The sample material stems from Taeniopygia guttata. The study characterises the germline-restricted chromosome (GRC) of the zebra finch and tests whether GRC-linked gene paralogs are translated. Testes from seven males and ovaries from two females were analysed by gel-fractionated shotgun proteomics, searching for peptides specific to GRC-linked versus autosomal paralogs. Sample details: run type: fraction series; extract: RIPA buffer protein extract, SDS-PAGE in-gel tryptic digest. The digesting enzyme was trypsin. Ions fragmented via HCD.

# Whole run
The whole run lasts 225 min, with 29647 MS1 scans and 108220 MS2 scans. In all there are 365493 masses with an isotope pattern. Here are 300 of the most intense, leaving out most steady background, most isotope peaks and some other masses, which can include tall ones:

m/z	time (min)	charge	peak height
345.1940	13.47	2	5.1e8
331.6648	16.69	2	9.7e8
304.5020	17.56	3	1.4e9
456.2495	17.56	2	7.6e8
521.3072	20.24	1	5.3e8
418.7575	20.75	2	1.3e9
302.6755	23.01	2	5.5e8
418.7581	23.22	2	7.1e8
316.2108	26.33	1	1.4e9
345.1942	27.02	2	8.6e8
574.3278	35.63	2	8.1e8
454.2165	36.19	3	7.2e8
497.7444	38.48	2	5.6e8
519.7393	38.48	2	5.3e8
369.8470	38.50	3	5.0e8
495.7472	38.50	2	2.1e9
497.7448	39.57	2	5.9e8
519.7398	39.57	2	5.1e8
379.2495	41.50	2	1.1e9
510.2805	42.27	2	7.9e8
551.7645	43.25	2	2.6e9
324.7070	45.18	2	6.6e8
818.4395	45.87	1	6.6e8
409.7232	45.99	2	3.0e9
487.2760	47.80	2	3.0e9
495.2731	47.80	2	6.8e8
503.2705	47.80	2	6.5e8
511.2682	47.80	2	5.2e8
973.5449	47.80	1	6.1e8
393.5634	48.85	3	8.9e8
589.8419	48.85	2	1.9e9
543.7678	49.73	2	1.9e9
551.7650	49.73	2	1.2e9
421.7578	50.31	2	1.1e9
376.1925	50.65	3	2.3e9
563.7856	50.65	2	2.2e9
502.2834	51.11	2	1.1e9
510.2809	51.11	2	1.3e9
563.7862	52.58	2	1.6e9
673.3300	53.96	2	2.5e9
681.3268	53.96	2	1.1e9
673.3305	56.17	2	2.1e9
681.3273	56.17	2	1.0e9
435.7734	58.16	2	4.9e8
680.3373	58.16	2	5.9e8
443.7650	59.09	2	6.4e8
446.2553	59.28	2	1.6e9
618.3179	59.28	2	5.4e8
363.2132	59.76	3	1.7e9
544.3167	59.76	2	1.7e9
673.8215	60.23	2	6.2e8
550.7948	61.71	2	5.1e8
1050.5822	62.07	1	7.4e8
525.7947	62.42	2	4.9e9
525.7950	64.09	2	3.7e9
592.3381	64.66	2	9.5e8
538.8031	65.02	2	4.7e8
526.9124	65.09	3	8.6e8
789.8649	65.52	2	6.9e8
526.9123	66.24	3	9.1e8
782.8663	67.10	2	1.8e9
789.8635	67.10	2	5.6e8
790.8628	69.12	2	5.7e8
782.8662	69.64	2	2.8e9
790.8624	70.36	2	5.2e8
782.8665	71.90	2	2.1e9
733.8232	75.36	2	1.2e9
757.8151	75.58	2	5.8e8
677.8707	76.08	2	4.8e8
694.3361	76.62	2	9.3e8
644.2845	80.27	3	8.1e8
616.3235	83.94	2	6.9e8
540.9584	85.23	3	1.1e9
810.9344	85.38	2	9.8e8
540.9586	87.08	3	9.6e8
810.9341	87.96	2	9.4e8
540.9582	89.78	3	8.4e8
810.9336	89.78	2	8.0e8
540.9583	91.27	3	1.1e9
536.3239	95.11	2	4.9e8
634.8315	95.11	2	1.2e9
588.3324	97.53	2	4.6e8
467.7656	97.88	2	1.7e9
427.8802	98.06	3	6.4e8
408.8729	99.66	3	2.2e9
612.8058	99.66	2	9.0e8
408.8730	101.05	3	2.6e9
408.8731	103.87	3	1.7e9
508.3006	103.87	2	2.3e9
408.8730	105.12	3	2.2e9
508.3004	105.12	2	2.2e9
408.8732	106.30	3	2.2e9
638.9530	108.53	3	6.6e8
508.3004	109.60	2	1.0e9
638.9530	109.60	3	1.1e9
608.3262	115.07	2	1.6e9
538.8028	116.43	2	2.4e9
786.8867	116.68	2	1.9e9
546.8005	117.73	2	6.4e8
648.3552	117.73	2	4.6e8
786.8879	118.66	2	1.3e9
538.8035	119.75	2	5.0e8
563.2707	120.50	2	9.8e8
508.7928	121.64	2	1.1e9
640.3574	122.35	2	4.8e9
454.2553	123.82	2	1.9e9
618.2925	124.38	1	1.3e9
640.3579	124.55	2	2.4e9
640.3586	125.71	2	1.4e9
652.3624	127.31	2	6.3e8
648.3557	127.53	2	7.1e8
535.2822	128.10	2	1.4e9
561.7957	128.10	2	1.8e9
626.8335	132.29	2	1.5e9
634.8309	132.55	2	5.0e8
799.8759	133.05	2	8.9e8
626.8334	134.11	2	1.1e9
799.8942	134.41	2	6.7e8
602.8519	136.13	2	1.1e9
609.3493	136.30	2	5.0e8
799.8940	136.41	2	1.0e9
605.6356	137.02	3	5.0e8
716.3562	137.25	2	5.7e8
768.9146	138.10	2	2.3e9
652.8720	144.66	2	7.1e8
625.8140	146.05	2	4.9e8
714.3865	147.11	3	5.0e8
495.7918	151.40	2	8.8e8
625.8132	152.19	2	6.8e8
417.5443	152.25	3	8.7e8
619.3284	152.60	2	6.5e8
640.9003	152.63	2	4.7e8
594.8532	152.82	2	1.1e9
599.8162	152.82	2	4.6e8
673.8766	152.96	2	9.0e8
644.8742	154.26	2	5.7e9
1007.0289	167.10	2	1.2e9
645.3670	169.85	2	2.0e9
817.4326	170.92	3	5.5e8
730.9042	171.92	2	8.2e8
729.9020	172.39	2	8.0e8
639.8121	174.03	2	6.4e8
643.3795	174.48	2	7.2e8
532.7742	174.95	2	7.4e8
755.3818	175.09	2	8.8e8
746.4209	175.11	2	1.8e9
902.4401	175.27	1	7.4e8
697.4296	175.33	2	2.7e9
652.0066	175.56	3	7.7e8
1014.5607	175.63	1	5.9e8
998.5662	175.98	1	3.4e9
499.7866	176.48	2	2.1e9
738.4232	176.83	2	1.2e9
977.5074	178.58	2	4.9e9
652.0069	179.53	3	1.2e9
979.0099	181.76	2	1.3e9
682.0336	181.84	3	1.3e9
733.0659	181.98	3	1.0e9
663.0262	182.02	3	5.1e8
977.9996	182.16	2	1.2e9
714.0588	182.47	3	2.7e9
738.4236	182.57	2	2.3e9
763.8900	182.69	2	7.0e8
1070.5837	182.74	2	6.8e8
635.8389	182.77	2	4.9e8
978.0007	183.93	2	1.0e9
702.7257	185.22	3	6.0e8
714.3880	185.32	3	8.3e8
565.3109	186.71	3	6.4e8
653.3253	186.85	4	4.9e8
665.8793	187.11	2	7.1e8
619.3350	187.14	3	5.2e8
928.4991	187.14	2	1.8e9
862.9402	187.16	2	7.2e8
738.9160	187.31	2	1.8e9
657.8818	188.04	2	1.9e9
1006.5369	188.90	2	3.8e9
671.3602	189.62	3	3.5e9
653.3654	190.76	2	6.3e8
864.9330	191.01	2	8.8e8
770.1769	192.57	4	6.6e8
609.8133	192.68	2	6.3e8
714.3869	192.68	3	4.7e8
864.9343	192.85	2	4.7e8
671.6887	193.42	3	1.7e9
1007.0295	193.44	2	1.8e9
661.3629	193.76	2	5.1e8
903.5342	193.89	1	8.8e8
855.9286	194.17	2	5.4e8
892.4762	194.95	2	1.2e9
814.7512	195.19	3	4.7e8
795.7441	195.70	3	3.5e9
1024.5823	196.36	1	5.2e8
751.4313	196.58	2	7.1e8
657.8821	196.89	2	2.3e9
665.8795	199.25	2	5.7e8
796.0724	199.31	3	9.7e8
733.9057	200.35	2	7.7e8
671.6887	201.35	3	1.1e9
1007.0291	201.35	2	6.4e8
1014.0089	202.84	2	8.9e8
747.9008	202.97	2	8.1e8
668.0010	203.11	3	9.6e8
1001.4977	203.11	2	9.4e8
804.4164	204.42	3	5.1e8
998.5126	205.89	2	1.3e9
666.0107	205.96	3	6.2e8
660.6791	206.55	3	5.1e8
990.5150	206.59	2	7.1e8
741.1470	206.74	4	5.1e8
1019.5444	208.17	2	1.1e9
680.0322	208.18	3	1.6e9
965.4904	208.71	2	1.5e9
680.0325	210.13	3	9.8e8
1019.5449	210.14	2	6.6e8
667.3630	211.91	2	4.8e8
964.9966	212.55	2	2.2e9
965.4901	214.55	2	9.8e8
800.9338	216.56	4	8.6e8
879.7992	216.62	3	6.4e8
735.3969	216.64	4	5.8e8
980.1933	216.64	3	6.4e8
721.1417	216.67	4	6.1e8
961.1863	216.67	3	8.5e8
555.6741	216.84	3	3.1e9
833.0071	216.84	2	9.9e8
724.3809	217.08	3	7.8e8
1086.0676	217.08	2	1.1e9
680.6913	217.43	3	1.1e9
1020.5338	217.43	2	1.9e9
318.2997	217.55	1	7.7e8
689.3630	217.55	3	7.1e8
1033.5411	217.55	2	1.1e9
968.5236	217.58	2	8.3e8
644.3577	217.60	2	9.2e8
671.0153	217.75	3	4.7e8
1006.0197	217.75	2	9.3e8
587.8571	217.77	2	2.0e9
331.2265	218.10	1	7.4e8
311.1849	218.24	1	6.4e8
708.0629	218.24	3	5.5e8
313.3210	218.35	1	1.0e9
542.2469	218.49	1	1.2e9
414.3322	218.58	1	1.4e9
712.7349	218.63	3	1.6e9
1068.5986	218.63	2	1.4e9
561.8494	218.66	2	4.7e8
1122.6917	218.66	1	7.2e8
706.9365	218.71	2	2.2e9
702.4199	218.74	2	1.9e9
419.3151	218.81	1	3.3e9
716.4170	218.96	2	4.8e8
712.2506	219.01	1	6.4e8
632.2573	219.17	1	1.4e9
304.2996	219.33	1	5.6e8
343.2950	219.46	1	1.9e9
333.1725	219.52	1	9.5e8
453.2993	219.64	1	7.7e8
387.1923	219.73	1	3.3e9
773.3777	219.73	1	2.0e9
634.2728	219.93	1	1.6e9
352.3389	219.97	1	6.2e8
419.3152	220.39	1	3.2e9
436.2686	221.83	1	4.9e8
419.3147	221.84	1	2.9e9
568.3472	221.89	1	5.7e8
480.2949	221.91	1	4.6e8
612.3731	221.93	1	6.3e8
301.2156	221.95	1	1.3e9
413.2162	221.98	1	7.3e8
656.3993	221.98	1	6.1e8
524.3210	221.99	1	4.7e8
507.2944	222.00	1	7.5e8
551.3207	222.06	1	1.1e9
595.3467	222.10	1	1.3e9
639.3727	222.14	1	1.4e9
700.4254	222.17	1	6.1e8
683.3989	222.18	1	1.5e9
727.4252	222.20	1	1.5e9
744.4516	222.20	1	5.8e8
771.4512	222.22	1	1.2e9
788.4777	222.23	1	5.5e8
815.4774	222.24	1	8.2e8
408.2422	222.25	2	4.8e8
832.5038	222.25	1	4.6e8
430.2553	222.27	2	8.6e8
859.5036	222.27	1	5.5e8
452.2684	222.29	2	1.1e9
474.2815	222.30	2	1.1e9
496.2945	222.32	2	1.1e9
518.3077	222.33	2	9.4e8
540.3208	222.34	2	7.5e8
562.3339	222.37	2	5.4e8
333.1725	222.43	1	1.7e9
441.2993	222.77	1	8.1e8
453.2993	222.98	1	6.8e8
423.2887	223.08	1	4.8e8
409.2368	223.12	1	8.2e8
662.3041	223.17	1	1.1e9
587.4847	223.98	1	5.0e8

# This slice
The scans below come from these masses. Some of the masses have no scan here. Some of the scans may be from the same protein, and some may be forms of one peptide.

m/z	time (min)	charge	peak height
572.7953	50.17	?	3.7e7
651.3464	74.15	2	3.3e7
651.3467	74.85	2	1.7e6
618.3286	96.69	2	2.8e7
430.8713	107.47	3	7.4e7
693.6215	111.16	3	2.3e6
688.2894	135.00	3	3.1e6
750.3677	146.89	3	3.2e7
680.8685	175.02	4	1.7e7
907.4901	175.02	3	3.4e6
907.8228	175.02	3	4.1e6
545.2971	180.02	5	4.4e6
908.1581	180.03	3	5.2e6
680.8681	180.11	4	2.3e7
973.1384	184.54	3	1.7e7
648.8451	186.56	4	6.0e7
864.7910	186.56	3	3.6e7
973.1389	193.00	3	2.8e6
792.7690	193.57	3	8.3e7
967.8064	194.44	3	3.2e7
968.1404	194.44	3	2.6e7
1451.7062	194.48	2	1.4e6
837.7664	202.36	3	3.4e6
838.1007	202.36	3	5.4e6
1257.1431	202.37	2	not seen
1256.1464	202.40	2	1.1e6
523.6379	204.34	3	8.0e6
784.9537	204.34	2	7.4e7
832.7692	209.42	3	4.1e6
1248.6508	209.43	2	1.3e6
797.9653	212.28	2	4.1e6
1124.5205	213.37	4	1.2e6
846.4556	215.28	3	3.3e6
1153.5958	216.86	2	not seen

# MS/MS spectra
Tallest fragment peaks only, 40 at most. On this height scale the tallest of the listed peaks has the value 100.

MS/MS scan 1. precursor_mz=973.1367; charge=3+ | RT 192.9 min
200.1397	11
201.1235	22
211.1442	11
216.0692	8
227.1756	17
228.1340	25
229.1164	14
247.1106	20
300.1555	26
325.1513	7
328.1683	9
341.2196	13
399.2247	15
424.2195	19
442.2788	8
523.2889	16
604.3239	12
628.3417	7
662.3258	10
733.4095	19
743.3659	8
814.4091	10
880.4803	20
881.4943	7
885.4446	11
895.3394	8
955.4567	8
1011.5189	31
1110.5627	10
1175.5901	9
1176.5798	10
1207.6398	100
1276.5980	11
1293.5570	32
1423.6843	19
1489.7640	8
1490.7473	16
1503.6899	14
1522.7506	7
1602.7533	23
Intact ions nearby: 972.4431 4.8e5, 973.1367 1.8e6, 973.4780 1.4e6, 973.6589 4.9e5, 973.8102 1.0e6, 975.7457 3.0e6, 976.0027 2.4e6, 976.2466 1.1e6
Marked peaks: y7 (733.4095), y8 (880.4803), y9 (1011.5189), y11 (1207.6398), y11++ (604.3239), b2 (229.1164), b3 (300.1555), b4 (399.2247), a2 (201.1235), int PVM (328.1683), int VLQ (341.2196)
Likeliest peptide: DIAVLQC(cam)H(ox)GDC(cam)DPLVPVMFGSLTVEK selected as M+1
Confidence in the match: 50%
Other possibilities: DIAVLQC(cam)HGDC(cam)DP(ox)LVPVMFGSLTVEK selected as M+1 [35%]
Same sequence; the site is what is uncertain.

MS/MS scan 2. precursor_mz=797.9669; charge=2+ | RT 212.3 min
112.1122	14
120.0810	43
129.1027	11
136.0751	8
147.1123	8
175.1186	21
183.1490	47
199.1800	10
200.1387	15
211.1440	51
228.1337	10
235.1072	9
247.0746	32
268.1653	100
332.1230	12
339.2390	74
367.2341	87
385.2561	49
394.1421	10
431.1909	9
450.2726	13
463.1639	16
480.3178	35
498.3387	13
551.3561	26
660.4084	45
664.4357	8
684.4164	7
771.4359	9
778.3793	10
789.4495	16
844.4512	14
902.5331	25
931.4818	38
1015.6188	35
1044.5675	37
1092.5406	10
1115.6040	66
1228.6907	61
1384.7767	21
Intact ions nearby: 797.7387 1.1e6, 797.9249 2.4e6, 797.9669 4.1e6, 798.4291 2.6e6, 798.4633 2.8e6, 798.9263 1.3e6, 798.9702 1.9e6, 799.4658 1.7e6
Marked peaks: y1 (175.1186), y3 (385.2561), y4 (498.3387), y5 (684.4164), y6 (844.4512), y7 (931.4818), y8 (1044.5675), y9 (1115.6040), y10 (1228.6907), y12 (1384.7767), b2 (211.1440), b3 (268.1653), b4 (367.2341), b5 (480.3178), b6 (551.3561), b7 (664.4357), a1 (112.1122), a2 (183.1490), a4 (339.2390), p-NH3++ (789.4495), int AGV (228.1337)
Likeliest peptide: (+26)-LAGVIALSC(cam)WLPLR
Confidence in the match: 85%

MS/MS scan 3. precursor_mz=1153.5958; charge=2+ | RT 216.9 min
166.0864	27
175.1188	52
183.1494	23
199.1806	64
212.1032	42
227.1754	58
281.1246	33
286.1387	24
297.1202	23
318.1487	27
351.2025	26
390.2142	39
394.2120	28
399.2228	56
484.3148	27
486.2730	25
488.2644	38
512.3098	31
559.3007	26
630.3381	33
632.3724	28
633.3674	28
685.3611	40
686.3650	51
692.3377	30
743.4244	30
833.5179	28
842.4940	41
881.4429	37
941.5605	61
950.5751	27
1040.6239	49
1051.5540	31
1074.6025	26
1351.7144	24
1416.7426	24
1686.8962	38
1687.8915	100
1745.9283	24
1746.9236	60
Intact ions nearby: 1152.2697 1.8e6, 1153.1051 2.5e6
Marked peaks: y6 (692.3377), y10 (1074.6025), y17 (1746.9236)
Likeliest peptide: ETQ(deam)SINSSLSALGLVISALC(cam)NK
Confidence in the match: 30%
Other possibilities: VADLLQHITQM(ox)KRGQGYGFK [10%]; ETQSINSSLSALGLVISALC(cam)NK selected as M+1 [10%]; ETQSIN(deam)SSLSALGLVISALC(cam)NK [10%]

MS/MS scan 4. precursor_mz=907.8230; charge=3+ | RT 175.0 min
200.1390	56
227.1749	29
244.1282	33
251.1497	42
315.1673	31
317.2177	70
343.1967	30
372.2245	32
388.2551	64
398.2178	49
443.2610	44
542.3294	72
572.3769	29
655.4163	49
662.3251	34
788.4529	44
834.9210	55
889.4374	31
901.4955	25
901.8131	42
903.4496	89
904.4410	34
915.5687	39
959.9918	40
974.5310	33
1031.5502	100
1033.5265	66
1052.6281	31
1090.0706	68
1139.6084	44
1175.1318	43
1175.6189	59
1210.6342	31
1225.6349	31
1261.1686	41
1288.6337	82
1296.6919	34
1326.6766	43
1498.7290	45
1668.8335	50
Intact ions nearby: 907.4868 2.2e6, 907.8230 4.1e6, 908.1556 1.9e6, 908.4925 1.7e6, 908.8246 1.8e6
Marked peaks: y3 (317.2177), y4 (388.2551), y6 (572.3769), y8 (788.4529), y9 (974.5310), y10 (1031.5502), y12 (1225.6349), y13 (1326.6766), y15 (1498.7290), y17 (1668.8335), y17++ (834.9210), y18++ (903.4496), y19++ (959.9918), y20++ (1033.5265), y21++ (1090.0706), y22++ (1139.6084), y23++ (1175.1318), y24++ (1210.6342), y25++ (1261.1686), y26++ (1296.6919), b2 (200.1390), b4 (372.2245), b5 (443.2610), b6 (542.3294), b7 (655.4163), b9 (915.5687), b10 (1052.6281), p-H2O+++ (901.4955), p-NH3+++ (901.8131), int ATA (244.1282), int LH (251.1497), int ATAA (315.1673), int TAAV (343.1967), int FLH (398.2178)
Likeliest peptide: KATAAVIFLHGLGDTGHGWSEALAGIK selected as M+1
Confidence in the match: 99%

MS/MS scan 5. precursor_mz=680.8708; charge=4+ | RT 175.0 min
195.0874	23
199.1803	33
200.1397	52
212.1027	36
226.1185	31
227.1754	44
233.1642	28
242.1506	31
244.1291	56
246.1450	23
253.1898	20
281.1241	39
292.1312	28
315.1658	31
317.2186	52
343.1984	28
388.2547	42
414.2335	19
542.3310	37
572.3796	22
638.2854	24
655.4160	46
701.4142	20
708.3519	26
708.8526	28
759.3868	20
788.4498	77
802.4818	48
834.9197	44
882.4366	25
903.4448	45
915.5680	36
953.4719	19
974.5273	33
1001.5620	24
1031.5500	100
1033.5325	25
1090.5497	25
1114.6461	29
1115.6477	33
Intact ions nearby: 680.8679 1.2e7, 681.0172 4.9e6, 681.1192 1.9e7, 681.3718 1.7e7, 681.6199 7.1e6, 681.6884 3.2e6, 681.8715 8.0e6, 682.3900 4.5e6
Marked peaks: y3 (317.2186), y4 (388.2547), y6 (572.3796), y7 (701.4142), y8 (788.4498), y9 (974.5273), y10 (1031.5500), y17++ (834.9197), y18++ (903.4448), y20++ (1033.5325), b2 (200.1397), b6 (542.3310), b7 (655.4160), b8 (802.4818), b9 (915.5680), int HG (195.0874), int ATA-H2O (226.1185), int AAV (242.1506), int ATA (244.1291), int ATAA (315.1658), int TAAV (343.1984)
Likeliest peptide: KATAAVIFLHGLGDTGHGWSEALAGIK
Confidence in the match: 99%

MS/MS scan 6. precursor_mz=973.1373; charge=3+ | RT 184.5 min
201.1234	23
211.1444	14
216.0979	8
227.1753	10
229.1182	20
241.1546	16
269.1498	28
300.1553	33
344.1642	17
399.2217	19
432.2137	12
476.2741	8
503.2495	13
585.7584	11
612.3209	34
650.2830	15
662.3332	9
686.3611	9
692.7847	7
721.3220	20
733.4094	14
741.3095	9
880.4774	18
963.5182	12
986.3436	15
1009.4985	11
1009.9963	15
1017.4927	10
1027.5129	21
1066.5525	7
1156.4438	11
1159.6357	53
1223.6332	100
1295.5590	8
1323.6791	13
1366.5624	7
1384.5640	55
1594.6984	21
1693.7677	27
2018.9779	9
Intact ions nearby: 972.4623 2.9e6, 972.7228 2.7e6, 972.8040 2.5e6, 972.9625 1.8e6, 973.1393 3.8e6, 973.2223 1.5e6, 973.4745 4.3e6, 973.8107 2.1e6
Marked peaks: y4 (476.2741), y7 (733.4094), y8 (880.4774), y9 (1027.5129), y11 (1223.6332), y11++ (612.3209), b2 (229.1182), b3 (300.1553), b4 (399.2217), b12 (1384.5640), b12++ (692.7847), b13++ (741.3095), b14 (1594.6984), b15 (1693.7677), y9-CH4SO (963.5182), y9-H2O (1009.4985), y11-CH4SO (1159.6357), b12-H2O (1366.5624), a2 (201.1234), int PL (211.1444), int PVM(ox) (344.1642)
Likeliest peptide: DIAVLQC(cam)HGDC(cam)DPLVPVM(ox)FGSLTVEK selected as M+1
Confidence in the match: 90%

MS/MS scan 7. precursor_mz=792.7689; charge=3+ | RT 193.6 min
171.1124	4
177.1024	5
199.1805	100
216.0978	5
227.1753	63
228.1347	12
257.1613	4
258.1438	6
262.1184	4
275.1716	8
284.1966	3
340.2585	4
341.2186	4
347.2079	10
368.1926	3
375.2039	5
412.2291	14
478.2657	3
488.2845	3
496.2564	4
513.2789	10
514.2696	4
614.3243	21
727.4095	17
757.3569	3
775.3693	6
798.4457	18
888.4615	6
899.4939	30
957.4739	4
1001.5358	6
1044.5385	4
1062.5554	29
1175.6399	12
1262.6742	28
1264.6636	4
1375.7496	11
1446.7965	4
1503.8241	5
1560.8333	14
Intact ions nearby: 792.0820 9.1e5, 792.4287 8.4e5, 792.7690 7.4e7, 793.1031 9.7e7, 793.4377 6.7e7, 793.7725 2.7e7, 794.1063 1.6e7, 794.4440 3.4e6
Marked peaks: y2 (275.1716), y3 (412.2291), y4 (513.2789), y5 (614.3243), y6 (727.4095), y7 (798.4457), y8 (899.4939), y9 (1062.5554), y10 (1175.6399), y11 (1262.6742), y12 (1375.7496), y13 (1446.7965), y14 (1503.8241), y15 (1560.8333), y17++ (888.4615), b2 (227.1753), b3 (340.2585), b11 (1001.5358), y2-H2O (257.1613), y2-NH3 (258.1438), y4-NH3 (496.2564), y9-H2O (1044.5385), a2 (199.1805), int LG (171.1124), int SQ (216.0978), int LGG (228.1347), int GGF (262.1184), int ILG (284.1966), int ILGG (341.2186), int LGGF (375.2039)
Likeliest peptide: IILGGFSQGGALSLYTALTTHQK
Confidence in the match: 99%

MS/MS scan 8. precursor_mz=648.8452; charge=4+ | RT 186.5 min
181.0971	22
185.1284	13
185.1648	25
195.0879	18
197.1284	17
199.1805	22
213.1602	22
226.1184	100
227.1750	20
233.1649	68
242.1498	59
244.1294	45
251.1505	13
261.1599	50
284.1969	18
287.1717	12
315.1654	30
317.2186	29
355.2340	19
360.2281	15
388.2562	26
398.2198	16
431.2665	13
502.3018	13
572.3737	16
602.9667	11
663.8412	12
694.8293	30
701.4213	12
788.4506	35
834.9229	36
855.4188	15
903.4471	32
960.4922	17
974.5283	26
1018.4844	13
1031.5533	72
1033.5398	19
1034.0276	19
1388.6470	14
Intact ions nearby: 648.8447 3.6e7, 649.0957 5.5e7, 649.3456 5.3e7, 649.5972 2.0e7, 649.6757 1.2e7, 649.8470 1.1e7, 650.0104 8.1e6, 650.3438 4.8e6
Relative to scan 5, the neutral mass is about 128.10 Da lighter. The peaks in common include that scan's y6, y7, y8, y9, y10, y17++, y18++ and y20++.
Marked peaks: y3 (317.2186), y4 (388.2562), y6 (572.3737), y7 (701.4213), y8 (788.4506), y9 (974.5283), y10 (1031.5533), y13++ (663.8412), y17++ (834.9229), y18++ (903.4471), y20++ (1033.5398), b3 (244.1294), b4 (315.1654), b3-H2O (226.1184), a4 (287.1717), int AL (185.1284), int VI-CO (185.1648), int HG (195.0879), int VI (213.1602), int IF-CO (233.1649), int AAV (242.1498), int LH (251.1505), int IF (261.1599), int AVI (284.1969), int AAVI (355.2340), int VIF (360.2281), int FLH (398.2198), int AVIF (431.2665)
Likeliest peptide: ATAAVIFLHGLGDTGHGWSEALAGIK
Confidence in the match: 99%

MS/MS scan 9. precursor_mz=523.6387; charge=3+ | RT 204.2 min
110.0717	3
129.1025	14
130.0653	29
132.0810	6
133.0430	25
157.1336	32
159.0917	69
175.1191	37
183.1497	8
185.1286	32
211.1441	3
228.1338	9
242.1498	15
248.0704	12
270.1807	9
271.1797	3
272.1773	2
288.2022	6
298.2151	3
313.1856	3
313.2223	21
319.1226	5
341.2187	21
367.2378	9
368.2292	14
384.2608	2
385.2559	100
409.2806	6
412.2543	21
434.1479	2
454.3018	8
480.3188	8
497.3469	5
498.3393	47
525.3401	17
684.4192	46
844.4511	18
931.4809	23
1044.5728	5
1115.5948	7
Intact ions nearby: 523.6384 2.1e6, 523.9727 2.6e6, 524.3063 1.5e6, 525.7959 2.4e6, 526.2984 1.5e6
Against scan 2, the neutral mass is about 26.02 Da lighter. The peaks in common include that scan's y1, y3, y4, y5, y6, y7, y8 and y9. Moved by the same mass: scan 2's b4 to 341.2187, b5 to 454.3018, b6 to 525.3401.
Marked peaks: y1 (175.1191), y2 (288.2022), y3 (385.2559), y4 (498.3393), y5 (684.4192), y6 (844.4511), y7 (931.4809), y8 (1044.5728), y9 (1115.5948), b2 (185.1286), b3 (242.1498), b4 (341.2187), b5 (454.3018), b6 (525.3401), y2-NH3 (271.1797), y3-NH3 (368.2292), a2 (157.1336), a4 (313.2223), a6 (497.3469), int LP-CO (183.1497), int LP (211.1441), int AGV (228.1338), int SC(cam) (248.0704), int GVI (270.1807), int IAL (298.2151), int SC(cam)W (434.1479), imm. C(cam) (133.0430), imm. W (159.0917)
Likeliest peptide: LAGVIALSC(cam)WLPLR
Confidence in the match: 99%

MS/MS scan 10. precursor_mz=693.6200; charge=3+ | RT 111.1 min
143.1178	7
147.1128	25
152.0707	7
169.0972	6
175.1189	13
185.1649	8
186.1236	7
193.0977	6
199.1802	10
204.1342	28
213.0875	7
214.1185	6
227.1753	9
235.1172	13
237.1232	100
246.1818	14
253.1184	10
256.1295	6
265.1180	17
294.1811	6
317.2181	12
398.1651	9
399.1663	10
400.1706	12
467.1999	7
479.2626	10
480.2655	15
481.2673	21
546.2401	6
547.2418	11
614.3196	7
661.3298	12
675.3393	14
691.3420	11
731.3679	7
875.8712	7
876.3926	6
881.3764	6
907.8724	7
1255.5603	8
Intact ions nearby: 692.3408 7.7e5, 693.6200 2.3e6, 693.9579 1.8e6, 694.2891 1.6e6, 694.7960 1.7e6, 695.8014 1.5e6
Marked peaks: y1 (147.1128), y2 (246.1818), y7 (881.3764), y11 (1255.5603), y16++ (907.8724), b2 (265.1180), y16-CH4SO++ (875.8712), a2 (237.1232)
Likeliest peptide: TYSGM(ox)MHSSSLEEMMDVK
Confidence in the match: 50%
Other possibilities: TYSGMM(ox)HSSSLEEMMDVK [40%]
Same sequence; the site is what is uncertain.

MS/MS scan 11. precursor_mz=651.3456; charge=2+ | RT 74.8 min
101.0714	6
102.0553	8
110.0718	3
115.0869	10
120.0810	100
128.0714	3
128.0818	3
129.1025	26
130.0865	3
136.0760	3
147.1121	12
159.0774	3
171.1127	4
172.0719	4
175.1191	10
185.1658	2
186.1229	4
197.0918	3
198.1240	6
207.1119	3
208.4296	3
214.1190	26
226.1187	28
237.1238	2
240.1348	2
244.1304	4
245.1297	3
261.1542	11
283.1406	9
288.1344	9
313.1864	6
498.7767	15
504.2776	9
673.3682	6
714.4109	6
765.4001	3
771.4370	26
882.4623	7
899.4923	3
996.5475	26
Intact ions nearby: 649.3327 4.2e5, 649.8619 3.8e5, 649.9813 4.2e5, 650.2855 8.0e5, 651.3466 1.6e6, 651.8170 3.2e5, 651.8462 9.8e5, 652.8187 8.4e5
Marked peaks: y1 (147.1121), y2 (261.1542), y5 (504.2776), y7 (714.4109), y8 (771.4370), y9 (899.4923), y10 (996.5475), y10++ (498.7767), b2 (159.0774), y1-H2O (129.1025), y1-NH3 (130.0865), y2-NH3 (244.1304), y9-NH3 (882.4623), b3-H2O (288.1344), int VN-CO (186.1229), int PQ-CO (198.1240), int VN (214.1190), int PQ (226.1187), int FP (245.1297), int PQG (283.1406), imm. Q (101.0714), imm. F (120.0810)
Likeliest peptide: ASFPQGPISGVNK
Confidence in the match: 99%

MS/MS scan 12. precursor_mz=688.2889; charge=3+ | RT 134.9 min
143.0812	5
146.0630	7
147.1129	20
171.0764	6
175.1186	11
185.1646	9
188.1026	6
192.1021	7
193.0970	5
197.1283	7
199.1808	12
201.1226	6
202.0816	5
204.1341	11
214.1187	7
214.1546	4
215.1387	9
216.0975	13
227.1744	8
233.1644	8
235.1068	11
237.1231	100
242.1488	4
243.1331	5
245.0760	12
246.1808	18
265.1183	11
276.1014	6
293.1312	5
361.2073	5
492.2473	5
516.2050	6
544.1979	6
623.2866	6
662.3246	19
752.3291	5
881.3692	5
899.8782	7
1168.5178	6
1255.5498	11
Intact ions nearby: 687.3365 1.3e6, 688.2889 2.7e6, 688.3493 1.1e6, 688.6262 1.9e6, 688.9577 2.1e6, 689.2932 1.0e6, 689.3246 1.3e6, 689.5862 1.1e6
Marked peaks: y1 (147.1129), y2 (246.1808), y3 (361.2073), y4 (492.2473), y5 (623.2866), y6 (752.3291), y7 (881.3692), y10 (1168.5178), y11 (1255.5498), y16++ (899.8782), b2 (265.1183), a2 (237.1231), int SL (201.1226), int LE-CO (215.1387), int LE (243.1331), int SGM (276.1014)
Likeliest peptide: TYSGMMHSSSLEEMMDVK
Confidence in the match: 99%

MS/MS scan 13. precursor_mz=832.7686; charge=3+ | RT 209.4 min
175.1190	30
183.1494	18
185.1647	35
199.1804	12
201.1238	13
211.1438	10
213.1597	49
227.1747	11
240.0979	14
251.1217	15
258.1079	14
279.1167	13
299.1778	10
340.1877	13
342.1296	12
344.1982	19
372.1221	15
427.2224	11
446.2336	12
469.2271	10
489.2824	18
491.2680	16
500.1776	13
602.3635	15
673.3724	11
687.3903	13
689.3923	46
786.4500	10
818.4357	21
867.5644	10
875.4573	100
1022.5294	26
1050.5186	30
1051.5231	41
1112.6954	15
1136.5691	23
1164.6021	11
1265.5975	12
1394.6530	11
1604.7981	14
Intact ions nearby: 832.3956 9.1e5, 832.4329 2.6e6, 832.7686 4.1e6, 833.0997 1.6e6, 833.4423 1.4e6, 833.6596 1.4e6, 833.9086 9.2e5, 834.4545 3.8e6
Marked peaks: y1 (175.1190), y4 (489.2824), y5 (602.3635), y6 (689.3923), y7 (818.4357), y8 (875.4573), y9 (1022.5294), y10 (1136.5691), y12 (1394.6530), y14 (1604.7981), b2 (213.1597), b3 (344.1982), b4 (491.2680), b6-H2O (673.3724), b7-H2O (786.4500), a2 (185.1647), int PL-CO (183.1494), int VT (201.1238), int PL (211.1438), int MF-CO (251.1217), int MF (279.1167), int PLE (340.1877), int PLEE (469.2271)
Likeliest peptide: VLMFVTISPLEENFGESLNSLR selected as M+1
Confidence in the match: 99%

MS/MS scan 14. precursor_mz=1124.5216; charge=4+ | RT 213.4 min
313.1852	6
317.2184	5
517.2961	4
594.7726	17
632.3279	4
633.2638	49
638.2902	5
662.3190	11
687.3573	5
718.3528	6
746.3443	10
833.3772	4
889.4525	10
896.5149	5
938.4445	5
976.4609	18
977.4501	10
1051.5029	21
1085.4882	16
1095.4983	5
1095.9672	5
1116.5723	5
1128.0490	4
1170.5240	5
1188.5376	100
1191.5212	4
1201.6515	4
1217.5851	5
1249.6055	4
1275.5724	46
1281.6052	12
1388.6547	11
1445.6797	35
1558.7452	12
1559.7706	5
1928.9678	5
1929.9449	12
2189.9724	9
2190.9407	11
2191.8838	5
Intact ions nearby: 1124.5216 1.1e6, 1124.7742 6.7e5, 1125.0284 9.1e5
Marked peaks: y3 (317.2184), y5 (517.2961), y6 (632.3279), y9 (976.4609), y11 (1188.5376), y11++ (594.7726), y12 (1275.5724), y12++ (638.2902), y13 (1388.6547), y14 (1445.6797), y15 (1558.7452), b8 (938.4445), b9 (1085.4882), b11 (1281.6052), b19 (2189.9724), b19++ (1095.4983), y11-H2O (1170.5240), y19-H2O++ (1051.5029), b17-H2O++ (977.4501), int PSWFD (633.2638)
Likeliest peptide: YIC(cam)PHAPVM(ox)PVSLNMNMSMPSWFDIIGLSPDSQEDEAGIK selected as M+2
Confidence in the match: 70%
Other possibilities: YIC(cam)PHAPVM(ox)PVSLN(deam)MNMSMPSWFDIIGLSPDSQEDEAGIK selected as M+1 [10%]; YIC(cam)PHAPVM(ox)PVSLNMN(deam)MSMPSWFDIIGLSPDSQEDEAGIK selected as M+1 [10%]
Either deamidation, or the instrument picked a heavier isotope.

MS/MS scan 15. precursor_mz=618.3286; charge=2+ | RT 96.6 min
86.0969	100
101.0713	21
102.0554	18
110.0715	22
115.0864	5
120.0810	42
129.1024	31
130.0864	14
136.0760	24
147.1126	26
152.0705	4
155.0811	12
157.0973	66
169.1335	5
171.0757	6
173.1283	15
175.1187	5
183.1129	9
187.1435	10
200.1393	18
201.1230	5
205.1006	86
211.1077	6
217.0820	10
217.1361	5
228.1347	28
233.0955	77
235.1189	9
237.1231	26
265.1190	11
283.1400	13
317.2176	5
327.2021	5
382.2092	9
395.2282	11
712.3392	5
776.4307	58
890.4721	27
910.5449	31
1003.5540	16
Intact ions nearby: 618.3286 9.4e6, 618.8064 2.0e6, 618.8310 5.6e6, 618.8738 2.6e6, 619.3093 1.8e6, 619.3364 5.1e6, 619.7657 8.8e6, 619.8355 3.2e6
Marked peaks: y1 (147.1126), y3 (395.2282), y7 (776.4307), y8 (890.4721), y9 (1003.5540), b2 (233.0955), y1-H2O (129.1024), y1-NH3 (130.0864), a2 (205.1006), int VT-CO (173.1283), int VT-H2O (183.1129), int IN-CO (200.1393), int VT (201.1230), int IN (228.1347), int NPA (283.1400), int PANV (382.2092), imm. L/I (86.0969), imm. F (120.0810)
Likeliest peptide: TMINPANVTFK
Confidence in the match: 99%

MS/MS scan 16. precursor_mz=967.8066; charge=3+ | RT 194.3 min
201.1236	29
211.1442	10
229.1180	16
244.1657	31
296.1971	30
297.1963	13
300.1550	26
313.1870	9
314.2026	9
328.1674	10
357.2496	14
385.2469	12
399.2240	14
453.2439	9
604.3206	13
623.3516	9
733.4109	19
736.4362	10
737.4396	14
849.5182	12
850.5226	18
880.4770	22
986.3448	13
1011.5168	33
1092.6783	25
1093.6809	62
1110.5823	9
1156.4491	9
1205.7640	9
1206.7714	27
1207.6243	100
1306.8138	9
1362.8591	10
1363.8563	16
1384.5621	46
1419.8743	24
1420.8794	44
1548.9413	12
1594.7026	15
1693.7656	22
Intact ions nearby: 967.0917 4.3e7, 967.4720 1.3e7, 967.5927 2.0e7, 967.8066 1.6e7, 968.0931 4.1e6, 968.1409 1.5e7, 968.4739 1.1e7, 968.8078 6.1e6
Marked peaks: y7 (733.4109), y8 (880.4770), y9 (1011.5168), y10 (1110.5823), y11++ (604.3206), b2 (229.1180), b3 (300.1550), b4 (399.2240), b12 (1384.5621), b14 (1594.7026), b15 (1693.7656), a2 (201.1236), int PL (211.1442), int VPV (296.1971), int PVM (328.1674)
Likeliest peptide: DIAVLQC(cam)HGDC(cam)DPLVPVMFGSLTVEK selected as M+1
Confidence in the match: 90%

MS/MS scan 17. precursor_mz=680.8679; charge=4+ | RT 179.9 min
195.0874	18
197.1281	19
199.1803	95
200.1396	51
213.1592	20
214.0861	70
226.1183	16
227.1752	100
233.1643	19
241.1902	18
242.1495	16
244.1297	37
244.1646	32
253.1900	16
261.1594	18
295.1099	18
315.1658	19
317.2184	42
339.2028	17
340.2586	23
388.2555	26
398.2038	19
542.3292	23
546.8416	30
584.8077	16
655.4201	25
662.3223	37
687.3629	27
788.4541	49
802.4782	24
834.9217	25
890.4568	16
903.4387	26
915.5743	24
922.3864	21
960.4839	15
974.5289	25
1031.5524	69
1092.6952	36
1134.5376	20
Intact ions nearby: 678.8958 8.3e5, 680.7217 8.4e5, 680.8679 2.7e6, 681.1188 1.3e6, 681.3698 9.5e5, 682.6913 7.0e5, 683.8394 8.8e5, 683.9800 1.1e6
The same precursor as scan 5, but 5 min later. The peaks in common include that scan's b8, b9, y3, y4, y8, y9, y10 and y17++.
Marked peaks: y3 (317.2184), y4 (388.2555), y8 (788.4541), y9 (974.5289), y10 (1031.5524), y11++ (584.8077), y17++ (834.9217), b2 (200.1396), b6 (542.3292), b7 (655.4201), b8 (802.4782), b9 (915.5743), int ATA-H2O (226.1183), int AAV (242.1495), int ATA (244.1297), int ATAA (315.1658)
Likeliest peptide: KATAAVIFLHGLGDTGHGWSEALAGIK
Confidence in the match: 90%

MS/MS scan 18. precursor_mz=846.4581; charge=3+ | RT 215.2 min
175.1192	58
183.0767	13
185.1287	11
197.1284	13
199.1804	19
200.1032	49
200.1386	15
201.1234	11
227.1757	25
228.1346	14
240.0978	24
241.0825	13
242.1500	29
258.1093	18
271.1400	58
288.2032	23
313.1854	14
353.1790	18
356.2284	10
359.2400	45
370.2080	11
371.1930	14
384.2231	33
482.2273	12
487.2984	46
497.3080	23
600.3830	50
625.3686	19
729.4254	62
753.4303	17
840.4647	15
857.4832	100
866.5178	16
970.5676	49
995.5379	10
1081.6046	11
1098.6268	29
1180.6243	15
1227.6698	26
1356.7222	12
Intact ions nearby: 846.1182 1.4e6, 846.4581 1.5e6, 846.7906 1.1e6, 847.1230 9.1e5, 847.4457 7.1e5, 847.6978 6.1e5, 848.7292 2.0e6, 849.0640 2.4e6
Marked peaks: y1 (175.1192), y2 (288.2032), y3 (359.2400), y4 (487.2984), y5 (600.3830), y6 (729.4254), y7 (857.4832), y8 (970.5676), y9 (1098.6268), y10 (1227.6698), y11 (1356.7222), b2 (200.1032), b3 (271.1400), b4 (384.2231), b5 (497.3080), b6 (625.3686), b7 (753.4303), b8 (866.5178), b11 (1180.6243), y7-NH3 (840.4647), y9-NH3 (1081.6046), b2-NH3 (183.0767), a4 (356.2284), int AL (185.1287), int LL-CO (199.1804), int LL (227.1757), int EQ-H2O (240.0978), int LQ (242.1500), int EQ (258.1093), int QAL (313.1854), int QLE-H2O (353.1790), int LQQ (370.2080), int QLE (371.1930)
Likeliest peptide: AQALLQQLENAEEQLQELQALR selected as M+1
Confidence in the match: 98%

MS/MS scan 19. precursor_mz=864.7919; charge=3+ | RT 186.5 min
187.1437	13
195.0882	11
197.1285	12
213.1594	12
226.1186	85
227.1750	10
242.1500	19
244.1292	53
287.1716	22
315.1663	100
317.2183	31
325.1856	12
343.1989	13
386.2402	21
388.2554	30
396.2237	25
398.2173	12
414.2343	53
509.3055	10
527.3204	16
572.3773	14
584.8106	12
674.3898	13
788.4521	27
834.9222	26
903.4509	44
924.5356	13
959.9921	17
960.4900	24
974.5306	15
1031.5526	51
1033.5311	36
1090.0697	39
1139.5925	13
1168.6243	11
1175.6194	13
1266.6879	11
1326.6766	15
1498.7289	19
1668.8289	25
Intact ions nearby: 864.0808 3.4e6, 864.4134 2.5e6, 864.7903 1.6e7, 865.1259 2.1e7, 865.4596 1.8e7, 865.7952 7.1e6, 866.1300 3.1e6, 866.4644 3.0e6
Same neutral mass as scan 8, at another charge and at about the same time. Recurring here: scan 8's y4, y6, y8, y9, y10, y17++, y18++ and y20++.
Marked peaks: y3 (317.2183), y4 (388.2554), y6 (572.3773), y8 (788.4521), y9 (974.5306), y10 (1031.5526), y11++ (584.8106), y13 (1326.6766), y15 (1498.7289), y17 (1668.8289), y17++ (834.9222), y18++ (903.4509), y19++ (959.9921), y20++ (1033.5311), y21++ (1090.0697), b3 (244.1292), b4 (315.1663), b5 (414.2343), b6 (527.3204), b7 (674.3898), b9 (924.5356), b13 (1266.6879), b3-H2O (226.1186), b5-H2O (396.2237), b6-H2O (509.3055), a4 (287.1716), a5 (386.2402), int HG (195.0882), int VI (213.1594), int AAV (242.1500), int TAAV (343.1989), int FLH (398.2173), y19++ 13C (960.4900)
Likeliest peptide: ATAAVIFLHGLGDTGHGWSEALAGIK
Confidence in the match: 99%

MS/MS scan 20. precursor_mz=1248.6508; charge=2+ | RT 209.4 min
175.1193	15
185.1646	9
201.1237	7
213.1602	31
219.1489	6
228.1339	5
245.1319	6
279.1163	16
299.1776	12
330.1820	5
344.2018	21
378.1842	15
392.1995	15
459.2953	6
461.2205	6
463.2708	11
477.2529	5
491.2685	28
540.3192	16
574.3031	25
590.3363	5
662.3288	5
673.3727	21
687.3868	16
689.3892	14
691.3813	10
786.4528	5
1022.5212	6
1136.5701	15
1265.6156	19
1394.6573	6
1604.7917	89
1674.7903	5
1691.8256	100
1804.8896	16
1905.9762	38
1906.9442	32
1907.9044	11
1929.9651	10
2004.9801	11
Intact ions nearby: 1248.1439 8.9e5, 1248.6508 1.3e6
Marked peaks: y1 (175.1193), y6 (689.3892), y9 (1022.5212), y10 (1136.5701), y11 (1265.6156), y12 (1394.6573), y14 (1604.7917), y15 (1691.8256), y16 (1804.8896), y17 (1905.9762), b2 (213.1602), b3 (344.2018), b4 (491.2685), b5 (590.3363), b6 (691.3813), y15-NH3 (1674.7903), b6-H2O (673.3727), b7-H2O (786.4528), a2 (185.1646), a4 (463.2708), int VT (201.1237), int LN (228.1339), int LM (245.1319), int MF (279.1163), int MFV (378.1842), int LMF (392.1995)
Likeliest peptide: VLMFVTISPLEENFGESLNSLR selected as M+1
Confidence in the match: 99%

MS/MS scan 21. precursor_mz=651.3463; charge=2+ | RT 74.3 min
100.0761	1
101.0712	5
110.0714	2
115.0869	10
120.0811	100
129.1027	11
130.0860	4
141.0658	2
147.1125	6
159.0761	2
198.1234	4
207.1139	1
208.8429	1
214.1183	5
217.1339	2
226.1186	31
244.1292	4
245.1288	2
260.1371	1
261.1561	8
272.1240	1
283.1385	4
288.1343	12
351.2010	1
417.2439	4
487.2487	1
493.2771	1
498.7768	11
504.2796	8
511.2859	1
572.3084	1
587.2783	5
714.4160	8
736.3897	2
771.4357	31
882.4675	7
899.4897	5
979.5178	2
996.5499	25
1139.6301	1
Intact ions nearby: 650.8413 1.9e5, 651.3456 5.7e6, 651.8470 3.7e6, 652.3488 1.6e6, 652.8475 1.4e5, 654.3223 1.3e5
Same precursor as scan 11. Recurring here: that scan's y1, y2, y5, y7, y8, y9, y10 and y10++.
Marked peaks: y1 (147.1125), y2 (261.1561), y4 (417.2439), y5 (504.2796), y7 (714.4160), y8 (771.4357), y9 (899.4897), y10 (996.5499), y10++ (498.7768), y11++ (572.3084), b2 (159.0761), y1-H2O (129.1027), y1-NH3 (130.0860), y2-NH3 (244.1292), y5-NH3 (487.2487), y9-NH3 (882.4675), y10-NH3 (979.5178), b2-H2O (141.0658), b3-H2O (288.1343), int PQ-CO (198.1234), int VN (214.1183), int FP-CO (217.1339), int PQ (226.1186), int FP (245.1288), int PQG (283.1385), int PQGPI (493.2771), imm. Q (101.0712), imm. F (120.0811)
Likeliest peptide: ASFPQGPISGVNK
Confidence in the match: 99%

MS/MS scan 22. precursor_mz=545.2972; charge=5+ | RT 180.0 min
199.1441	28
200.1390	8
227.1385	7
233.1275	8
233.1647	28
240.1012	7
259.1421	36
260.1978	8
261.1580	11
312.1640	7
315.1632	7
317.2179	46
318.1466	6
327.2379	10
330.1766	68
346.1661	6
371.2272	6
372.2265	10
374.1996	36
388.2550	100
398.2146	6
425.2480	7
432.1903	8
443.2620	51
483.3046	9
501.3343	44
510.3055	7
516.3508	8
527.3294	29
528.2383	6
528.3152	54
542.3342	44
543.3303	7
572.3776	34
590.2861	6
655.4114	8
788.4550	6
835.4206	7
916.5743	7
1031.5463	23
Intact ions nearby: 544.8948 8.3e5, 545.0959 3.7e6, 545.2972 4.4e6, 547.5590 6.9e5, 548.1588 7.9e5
Marked peaks: y2 (260.1978), y3 (317.2179), y4 (388.2550), y5 (501.3343), y6 (572.3776), y8 (788.4550), y10 (1031.5463), b2 (200.1390), b4 (372.2265), b5 (443.2620), b6 (542.3342), b7 (655.4114), y4-NH3 (371.2272), b5-H2O (425.2480), int IF-CO (233.1647), int IF (261.1580)
Likeliest peptide: KATAAVIFLHGLGDTGHGWSEALAGIK selected as M+2
Confidence in the match: 90%

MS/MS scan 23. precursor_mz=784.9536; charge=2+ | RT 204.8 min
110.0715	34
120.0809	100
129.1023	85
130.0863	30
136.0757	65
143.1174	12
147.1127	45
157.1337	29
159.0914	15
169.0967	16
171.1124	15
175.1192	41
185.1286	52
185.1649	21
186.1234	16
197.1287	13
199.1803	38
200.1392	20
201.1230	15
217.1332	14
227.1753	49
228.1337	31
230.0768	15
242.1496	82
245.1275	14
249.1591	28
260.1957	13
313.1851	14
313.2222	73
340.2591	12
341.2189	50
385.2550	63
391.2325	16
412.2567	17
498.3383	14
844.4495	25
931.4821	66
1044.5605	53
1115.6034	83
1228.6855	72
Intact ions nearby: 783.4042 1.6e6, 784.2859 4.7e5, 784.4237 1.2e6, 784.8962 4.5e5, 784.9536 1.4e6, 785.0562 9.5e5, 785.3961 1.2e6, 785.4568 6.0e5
Same neutral mass as scan 9, in a different charge state. The peaks in common include scan 9's b4, y1, y3, y4, y6, y7, y8 and y9.
Marked peaks: y1 (175.1192), y3 (385.2550), y4 (498.3383), y6 (844.4495), y7 (931.4821), y8 (1044.5605), y9 (1115.6034), y10 (1228.6855), b2 (185.1286), b3 (242.1496), b4 (341.2189), a2 (157.1337), a4 (313.2222), int LS (201.1230), int AGV (228.1337), imm. W (159.0914)
Likeliest peptide: LAGVIALSC(cam)WLPLR
Confidence in the match: 99%

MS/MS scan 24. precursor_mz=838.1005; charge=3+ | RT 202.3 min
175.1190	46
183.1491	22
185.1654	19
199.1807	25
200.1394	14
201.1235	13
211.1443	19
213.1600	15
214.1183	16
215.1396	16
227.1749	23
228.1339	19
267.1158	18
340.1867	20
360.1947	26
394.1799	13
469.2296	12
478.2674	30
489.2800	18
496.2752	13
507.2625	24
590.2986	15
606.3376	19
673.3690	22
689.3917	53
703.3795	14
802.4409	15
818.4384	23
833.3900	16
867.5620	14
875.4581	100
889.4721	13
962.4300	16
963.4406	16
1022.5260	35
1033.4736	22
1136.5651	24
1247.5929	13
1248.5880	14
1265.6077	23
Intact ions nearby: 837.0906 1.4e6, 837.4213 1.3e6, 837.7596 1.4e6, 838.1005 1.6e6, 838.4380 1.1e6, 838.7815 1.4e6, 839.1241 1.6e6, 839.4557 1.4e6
Marked peaks: y1 (175.1190), y4 (489.2800), y6 (689.3917), y7 (818.4384), y8 (875.4581), y9 (1022.5260), y10 (1136.5651), y11 (1265.6077), b2 (213.1600), b3 (360.1947), b4 (507.2625), b5 (606.3376), y11-H2O (1247.5929), y11-NH3 (1248.5880), a2 (185.1654), int PL-CO (183.1491), int LN-CO (200.1394), int VT (201.1235), int PL (211.1443), int TI (215.1396), int LN (228.1339), int PLE (340.1867), int M(ox)FV (394.1799), int PLEE (469.2296)
Likeliest peptide: VLM(ox)FVTISPLEENFGESLNSLR selected as M+1
Confidence in the match: 99%

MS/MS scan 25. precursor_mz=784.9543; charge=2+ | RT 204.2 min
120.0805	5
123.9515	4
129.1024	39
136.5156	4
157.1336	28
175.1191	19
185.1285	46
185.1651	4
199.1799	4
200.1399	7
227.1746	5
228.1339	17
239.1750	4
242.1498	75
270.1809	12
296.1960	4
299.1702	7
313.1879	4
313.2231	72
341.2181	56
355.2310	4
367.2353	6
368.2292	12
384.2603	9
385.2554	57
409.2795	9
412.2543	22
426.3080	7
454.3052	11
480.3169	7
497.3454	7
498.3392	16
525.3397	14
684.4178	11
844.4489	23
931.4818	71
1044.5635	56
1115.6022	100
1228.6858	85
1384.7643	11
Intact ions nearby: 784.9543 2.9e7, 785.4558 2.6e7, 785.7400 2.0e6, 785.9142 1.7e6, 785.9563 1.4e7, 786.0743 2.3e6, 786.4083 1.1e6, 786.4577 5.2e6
Same neutral mass as scan 9, in a different charge state and at about the same time. Recurring here: that scan's y1, y3, y4, y5, y6, y7, y8 and y9.
Marked peaks: y1 (175.1191), y3 (385.2554), y4 (498.3392), y5 (684.4178), y6 (844.4489), y7 (931.4818), y8 (1044.5635), y9 (1115.6022), y10 (1228.6858), y12 (1384.7643), b2 (185.1285), b3 (242.1498), b4 (341.2181), b5 (454.3052), b6 (525.3397), y3-NH3 (368.2292), a2 (157.1336), a4 (313.2231), a5 (426.3080), a6 (497.3454), int AGV (228.1339), int GVI (270.1809)
Likeliest peptide: LAGVIALSC(cam)WLPLR
Confidence in the match: 99%

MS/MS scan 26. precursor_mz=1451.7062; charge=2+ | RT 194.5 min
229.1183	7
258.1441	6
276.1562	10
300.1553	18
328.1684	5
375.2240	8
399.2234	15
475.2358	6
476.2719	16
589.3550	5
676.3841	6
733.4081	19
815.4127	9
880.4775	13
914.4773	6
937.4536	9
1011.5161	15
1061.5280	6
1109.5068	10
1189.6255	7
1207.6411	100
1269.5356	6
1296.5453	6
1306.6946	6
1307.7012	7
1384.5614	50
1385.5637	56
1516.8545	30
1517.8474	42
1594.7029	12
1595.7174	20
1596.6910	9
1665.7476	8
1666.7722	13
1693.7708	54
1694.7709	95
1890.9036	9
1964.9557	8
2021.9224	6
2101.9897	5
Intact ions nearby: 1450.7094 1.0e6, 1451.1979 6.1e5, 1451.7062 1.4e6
Marked peaks: y2 (276.1562), y3 (375.2240), y4 (476.2719), y5 (589.3550), y6 (676.3841), y7 (733.4081), y8 (880.4775), y9 (1011.5161), y11 (1207.6411), y14 (1516.8545), b2 (229.1183), b3 (300.1553), b4 (399.2234), b8 (937.4536), b10 (1109.5068), b11 (1269.5356), b12 (1384.5614), b14 (1594.7029), b15 (1693.7708), y2-H2O (258.1441), y11-H2O (1189.6255), int PVM (328.1684), int PVMF (475.2358), b12 13C (1385.5637), y14 13C (1517.8474), b14 13C (1595.7174), b15 13C (1694.7709)
Likeliest peptide: DIAVLQC(cam)HGDC(cam)DPLVPVMFGSLTVEK selected as M+2
Confidence in the match: 99%

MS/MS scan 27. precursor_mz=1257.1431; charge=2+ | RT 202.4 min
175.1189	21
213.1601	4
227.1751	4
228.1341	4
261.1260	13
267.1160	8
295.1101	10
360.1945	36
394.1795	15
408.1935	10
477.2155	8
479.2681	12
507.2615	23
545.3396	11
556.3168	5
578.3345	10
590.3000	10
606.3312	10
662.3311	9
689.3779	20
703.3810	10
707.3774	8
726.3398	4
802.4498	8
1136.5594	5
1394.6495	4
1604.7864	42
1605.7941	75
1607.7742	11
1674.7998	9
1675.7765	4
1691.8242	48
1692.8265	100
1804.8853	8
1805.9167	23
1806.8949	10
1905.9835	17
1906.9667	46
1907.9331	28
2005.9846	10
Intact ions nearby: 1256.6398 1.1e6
Marked peaks: y1 (175.1189), y10 (1136.5594), y12 (1394.6495), y14 (1604.7864), y15 (1691.8242), y16 (1804.8853), b2 (213.1601), b3 (360.1945), b4 (507.2615), b5 (606.3312), b6 (707.3774), y15-NH3 (1674.7998), b7-H2O (802.4498), b18-NH3 (2005.9846), a4 (479.2681), a5 (578.3345), int M(ox)FV (394.1795), int LM(ox)F (408.1935), y14 13C (1605.7941), y15 13C (1692.8265)
Likeliest peptide: VLM(ox)FVTISPLEENFGESLNSLR selected as M+2
Confidence in the match: 90%

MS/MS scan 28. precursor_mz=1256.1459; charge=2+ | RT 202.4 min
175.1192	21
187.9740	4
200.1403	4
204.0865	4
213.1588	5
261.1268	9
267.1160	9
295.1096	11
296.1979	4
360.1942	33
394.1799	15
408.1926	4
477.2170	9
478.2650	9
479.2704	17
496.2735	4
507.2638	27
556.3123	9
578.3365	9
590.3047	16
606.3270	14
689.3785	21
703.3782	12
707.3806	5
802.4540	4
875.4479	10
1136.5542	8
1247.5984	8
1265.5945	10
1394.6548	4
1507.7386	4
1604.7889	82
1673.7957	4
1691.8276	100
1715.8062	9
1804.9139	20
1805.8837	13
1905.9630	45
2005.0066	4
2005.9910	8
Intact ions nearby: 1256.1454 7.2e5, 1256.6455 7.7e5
Marked peaks: y1 (175.1192), y8 (875.4479), y10 (1136.5542), y11 (1265.5945), y12 (1394.6548), y13 (1507.7386), y14 (1604.7889), y15 (1691.8276), y16 (1804.9139), y17 (1905.9630), y18 (2005.0066), b2 (213.1588), b3 (360.1942), b4 (507.2638), b5 (606.3270), b6 (707.3806), y11-H2O (1247.5984), y15-H2O (1673.7957), b3-CH4SO (296.1979), b6-H2O (689.3785), b7-H2O (802.4540), b16-NH3 (1805.8837), b18-NH3 (2005.9910), a4 (479.2704), a5 (578.3365), int LM(ox) (261.1268), int M(ox)F-CO (267.1160), int M(ox)F (295.1096), int M(ox)FV (394.1799), int LM(ox)F (408.1926)
Likeliest peptide: VLM(ox)FVTISPLEENFGESLNSLR
Confidence in the match: 99%

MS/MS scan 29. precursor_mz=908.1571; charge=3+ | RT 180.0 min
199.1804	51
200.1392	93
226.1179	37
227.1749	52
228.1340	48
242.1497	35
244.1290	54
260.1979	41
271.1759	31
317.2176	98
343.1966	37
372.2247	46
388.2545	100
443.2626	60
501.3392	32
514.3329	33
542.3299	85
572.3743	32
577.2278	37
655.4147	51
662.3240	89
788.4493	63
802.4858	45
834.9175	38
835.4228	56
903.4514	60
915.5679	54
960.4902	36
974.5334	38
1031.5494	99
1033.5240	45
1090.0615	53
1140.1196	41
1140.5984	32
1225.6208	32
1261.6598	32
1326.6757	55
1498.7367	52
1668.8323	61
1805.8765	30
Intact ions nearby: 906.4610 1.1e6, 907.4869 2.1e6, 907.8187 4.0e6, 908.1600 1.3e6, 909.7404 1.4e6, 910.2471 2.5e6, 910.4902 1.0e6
Marked peaks: y2 (260.1979), y3 (317.2176), y4 (388.2545), y5 (501.3392), y6 (572.3743), y8 (788.4493), y9 (974.5334), y10 (1031.5494), y12 (1225.6208), y13 (1326.6757), y15 (1498.7367), y17 (1668.8323), y17++ (834.9175), y18 (1805.8765), y18++ (903.4514), y20++ (1033.5240), y21++ (1090.0615), b2 (200.1392), b4 (372.2247), b5 (443.2626), b6 (542.3299), b7 (655.4147), b8 (802.4858), b9 (915.5679), a6 (514.3329), int ATA-H2O (226.1179), int GLG (228.1340), int AAV (242.1497), int ATA (244.1290), int TAAV (343.1966), y17++ 13C (835.4228)
Likeliest peptide: KATAAVIFLHGLGDTGHGWSEALAGIK selected as M+2
Confidence in the match: 99%

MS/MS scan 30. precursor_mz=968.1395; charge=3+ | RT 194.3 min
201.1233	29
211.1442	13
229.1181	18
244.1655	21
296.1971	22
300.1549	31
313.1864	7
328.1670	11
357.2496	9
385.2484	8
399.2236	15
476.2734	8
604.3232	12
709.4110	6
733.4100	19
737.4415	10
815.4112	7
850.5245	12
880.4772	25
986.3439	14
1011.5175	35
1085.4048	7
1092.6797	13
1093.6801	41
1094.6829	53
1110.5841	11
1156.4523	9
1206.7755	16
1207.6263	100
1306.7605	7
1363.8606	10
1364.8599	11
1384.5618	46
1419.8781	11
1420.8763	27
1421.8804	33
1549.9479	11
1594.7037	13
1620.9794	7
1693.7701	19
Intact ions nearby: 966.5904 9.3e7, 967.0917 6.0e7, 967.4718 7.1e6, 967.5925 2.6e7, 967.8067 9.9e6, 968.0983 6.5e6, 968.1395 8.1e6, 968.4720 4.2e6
Marked peaks: y4 (476.2734), y7 (733.4100), y8 (880.4772), y9 (1011.5175), y10 (1110.5841), y11++ (604.3232), b2 (229.1181), b3 (300.1549), b4 (399.2236), b12 (1384.5618), b14 (1594.7037), b15 (1693.7701), a2 (201.1233), int PL (211.1442), int VPV (296.1971), int PVM (328.1670)
Likeliest peptide: DIAVLQC(cam)HGDC(cam)DPLVPVMFGSLTVEK selected as M+2
Confidence in the match: 90%

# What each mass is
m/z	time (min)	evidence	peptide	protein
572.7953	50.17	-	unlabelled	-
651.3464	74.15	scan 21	ASFPQGPISGVNK	LYPLA1
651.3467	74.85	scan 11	ASFPQGPISGVNK	LYPLA1
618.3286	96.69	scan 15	TMINPANVTFK	LYPLA1
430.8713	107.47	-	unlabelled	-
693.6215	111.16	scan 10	TYSGM(ox)MHSSSLEEMMDVK (site uncertain)	LYPLA1
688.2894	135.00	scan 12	TYSGMMHSSSLEEMMDVK	LYPLA1
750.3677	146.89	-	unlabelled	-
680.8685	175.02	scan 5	KATAAVIFLHGLGDTGHGWSEALAGIK	LYPLA1
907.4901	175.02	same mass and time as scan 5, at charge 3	KATAAVIFLHGLGDTGHGWSEALAGIK	LYPLA1
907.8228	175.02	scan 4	KATAAVIFLHGLGDTGHGWSEALAGIK selected as M+1	LYPLA1
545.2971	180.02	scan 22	KATAAVIFLHGLGDTGHGWSEALAGIK selected as M+2	LYPLA1
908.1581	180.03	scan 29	KATAAVIFLHGLGDTGHGWSEALAGIK selected as M+2	LYPLA1
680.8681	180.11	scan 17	KATAAVIFLHGLGDTGHGWSEALAGIK	LYPLA1
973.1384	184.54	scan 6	DIAVLQC(cam)HGDC(cam)DPLVPVM(ox)FGSLTVEK selected as M+1	LYPLA1
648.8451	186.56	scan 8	ATAAVIFLHGLGDTGHGWSEALAGIK	LYPLA1
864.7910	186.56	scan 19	ATAAVIFLHGLGDTGHGWSEALAGIK	LYPLA1
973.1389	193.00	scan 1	DIAVLQC(cam)H(ox)GDC(cam)DPLVPVMFGSLTVEK selected as M+1 (site uncertain)	LYPLA1
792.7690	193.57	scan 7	IILGGFSQGGALSLYTALTTHQK	LYPLA1
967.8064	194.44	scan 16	DIAVLQC(cam)HGDC(cam)DPLVPVMFGSLTVEK selected as M+1	LYPLA1
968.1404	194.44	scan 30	DIAVLQC(cam)HGDC(cam)DPLVPVMFGSLTVEK selected as M+2	LYPLA1
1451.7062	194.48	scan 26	DIAVLQC(cam)HGDC(cam)DPLVPVMFGSLTVEK selected as M+2	LYPLA1
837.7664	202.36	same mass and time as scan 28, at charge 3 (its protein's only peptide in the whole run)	VLM(ox)FVTISPLEENFGESLNSLR	KIFC1 (rests on one peptide)
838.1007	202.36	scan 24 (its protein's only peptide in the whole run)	VLM(ox)FVTISPLEENFGESLNSLR selected as M+1	KIFC1 (rests on one peptide)
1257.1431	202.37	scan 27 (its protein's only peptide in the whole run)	VLM(ox)FVTISPLEENFGESLNSLR selected as M+2	KIFC1 (rests on one peptide)
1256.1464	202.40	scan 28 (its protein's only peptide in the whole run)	VLM(ox)FVTISPLEENFGESLNSLR	KIFC1 (rests on one peptide)
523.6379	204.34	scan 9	LAGVIALSC(cam)WLPLR	LYPLA1
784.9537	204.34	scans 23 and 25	LAGVIALSC(cam)WLPLR	LYPLA1
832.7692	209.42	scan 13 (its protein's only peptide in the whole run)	VLMFVTISPLEENFGESLNSLR selected as M+1	KIFC1 (rests on one peptide)
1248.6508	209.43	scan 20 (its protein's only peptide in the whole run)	VLMFVTISPLEENFGESLNSLR selected as M+1	KIFC1 (rests on one peptide)
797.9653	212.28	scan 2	(+26)-LAGVIALSC(cam)WLPLR	LYPLA1
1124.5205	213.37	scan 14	YIC(cam)PHAPVM(ox)PVSLNMNMSMPSWFDIIGLSPDSQEDEAGIK selected as M+2 (uncertain)	LYPLA1
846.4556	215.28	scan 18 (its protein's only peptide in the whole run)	AQALLQQLENAEEQLQELQALR selected as M+1	KIFC1 (rests on one peptide)
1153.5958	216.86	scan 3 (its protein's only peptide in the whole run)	ETQ(deam)SINSSLSALGLVISALC(cam)NK (only a guess)	KIFC1, if the peptide is right (rests on one peptide)

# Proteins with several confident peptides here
- Scans 1, 2, 4, 5, 6, 7, 8, 9, 10, 11, 12, 14, 15, 16, 17, 19, 21, 22, 23, 25, 26, 29 and 30: 9 peptides of Acyl-protein thioesterase 1 (LYPLA1, A0A674HNX0). These scans cover residues 19-45, 51-90, 113-188 and 191-219 of its 230 residues.
- Scans 13, 18, 20, 24, 27 and 28: 2 peptides of Kinesin-like protein (KIFC1, A0A674H0V3). These scans cover residues 218-239 and 589-610 of its 628 residues. Scan 3 may belong here too.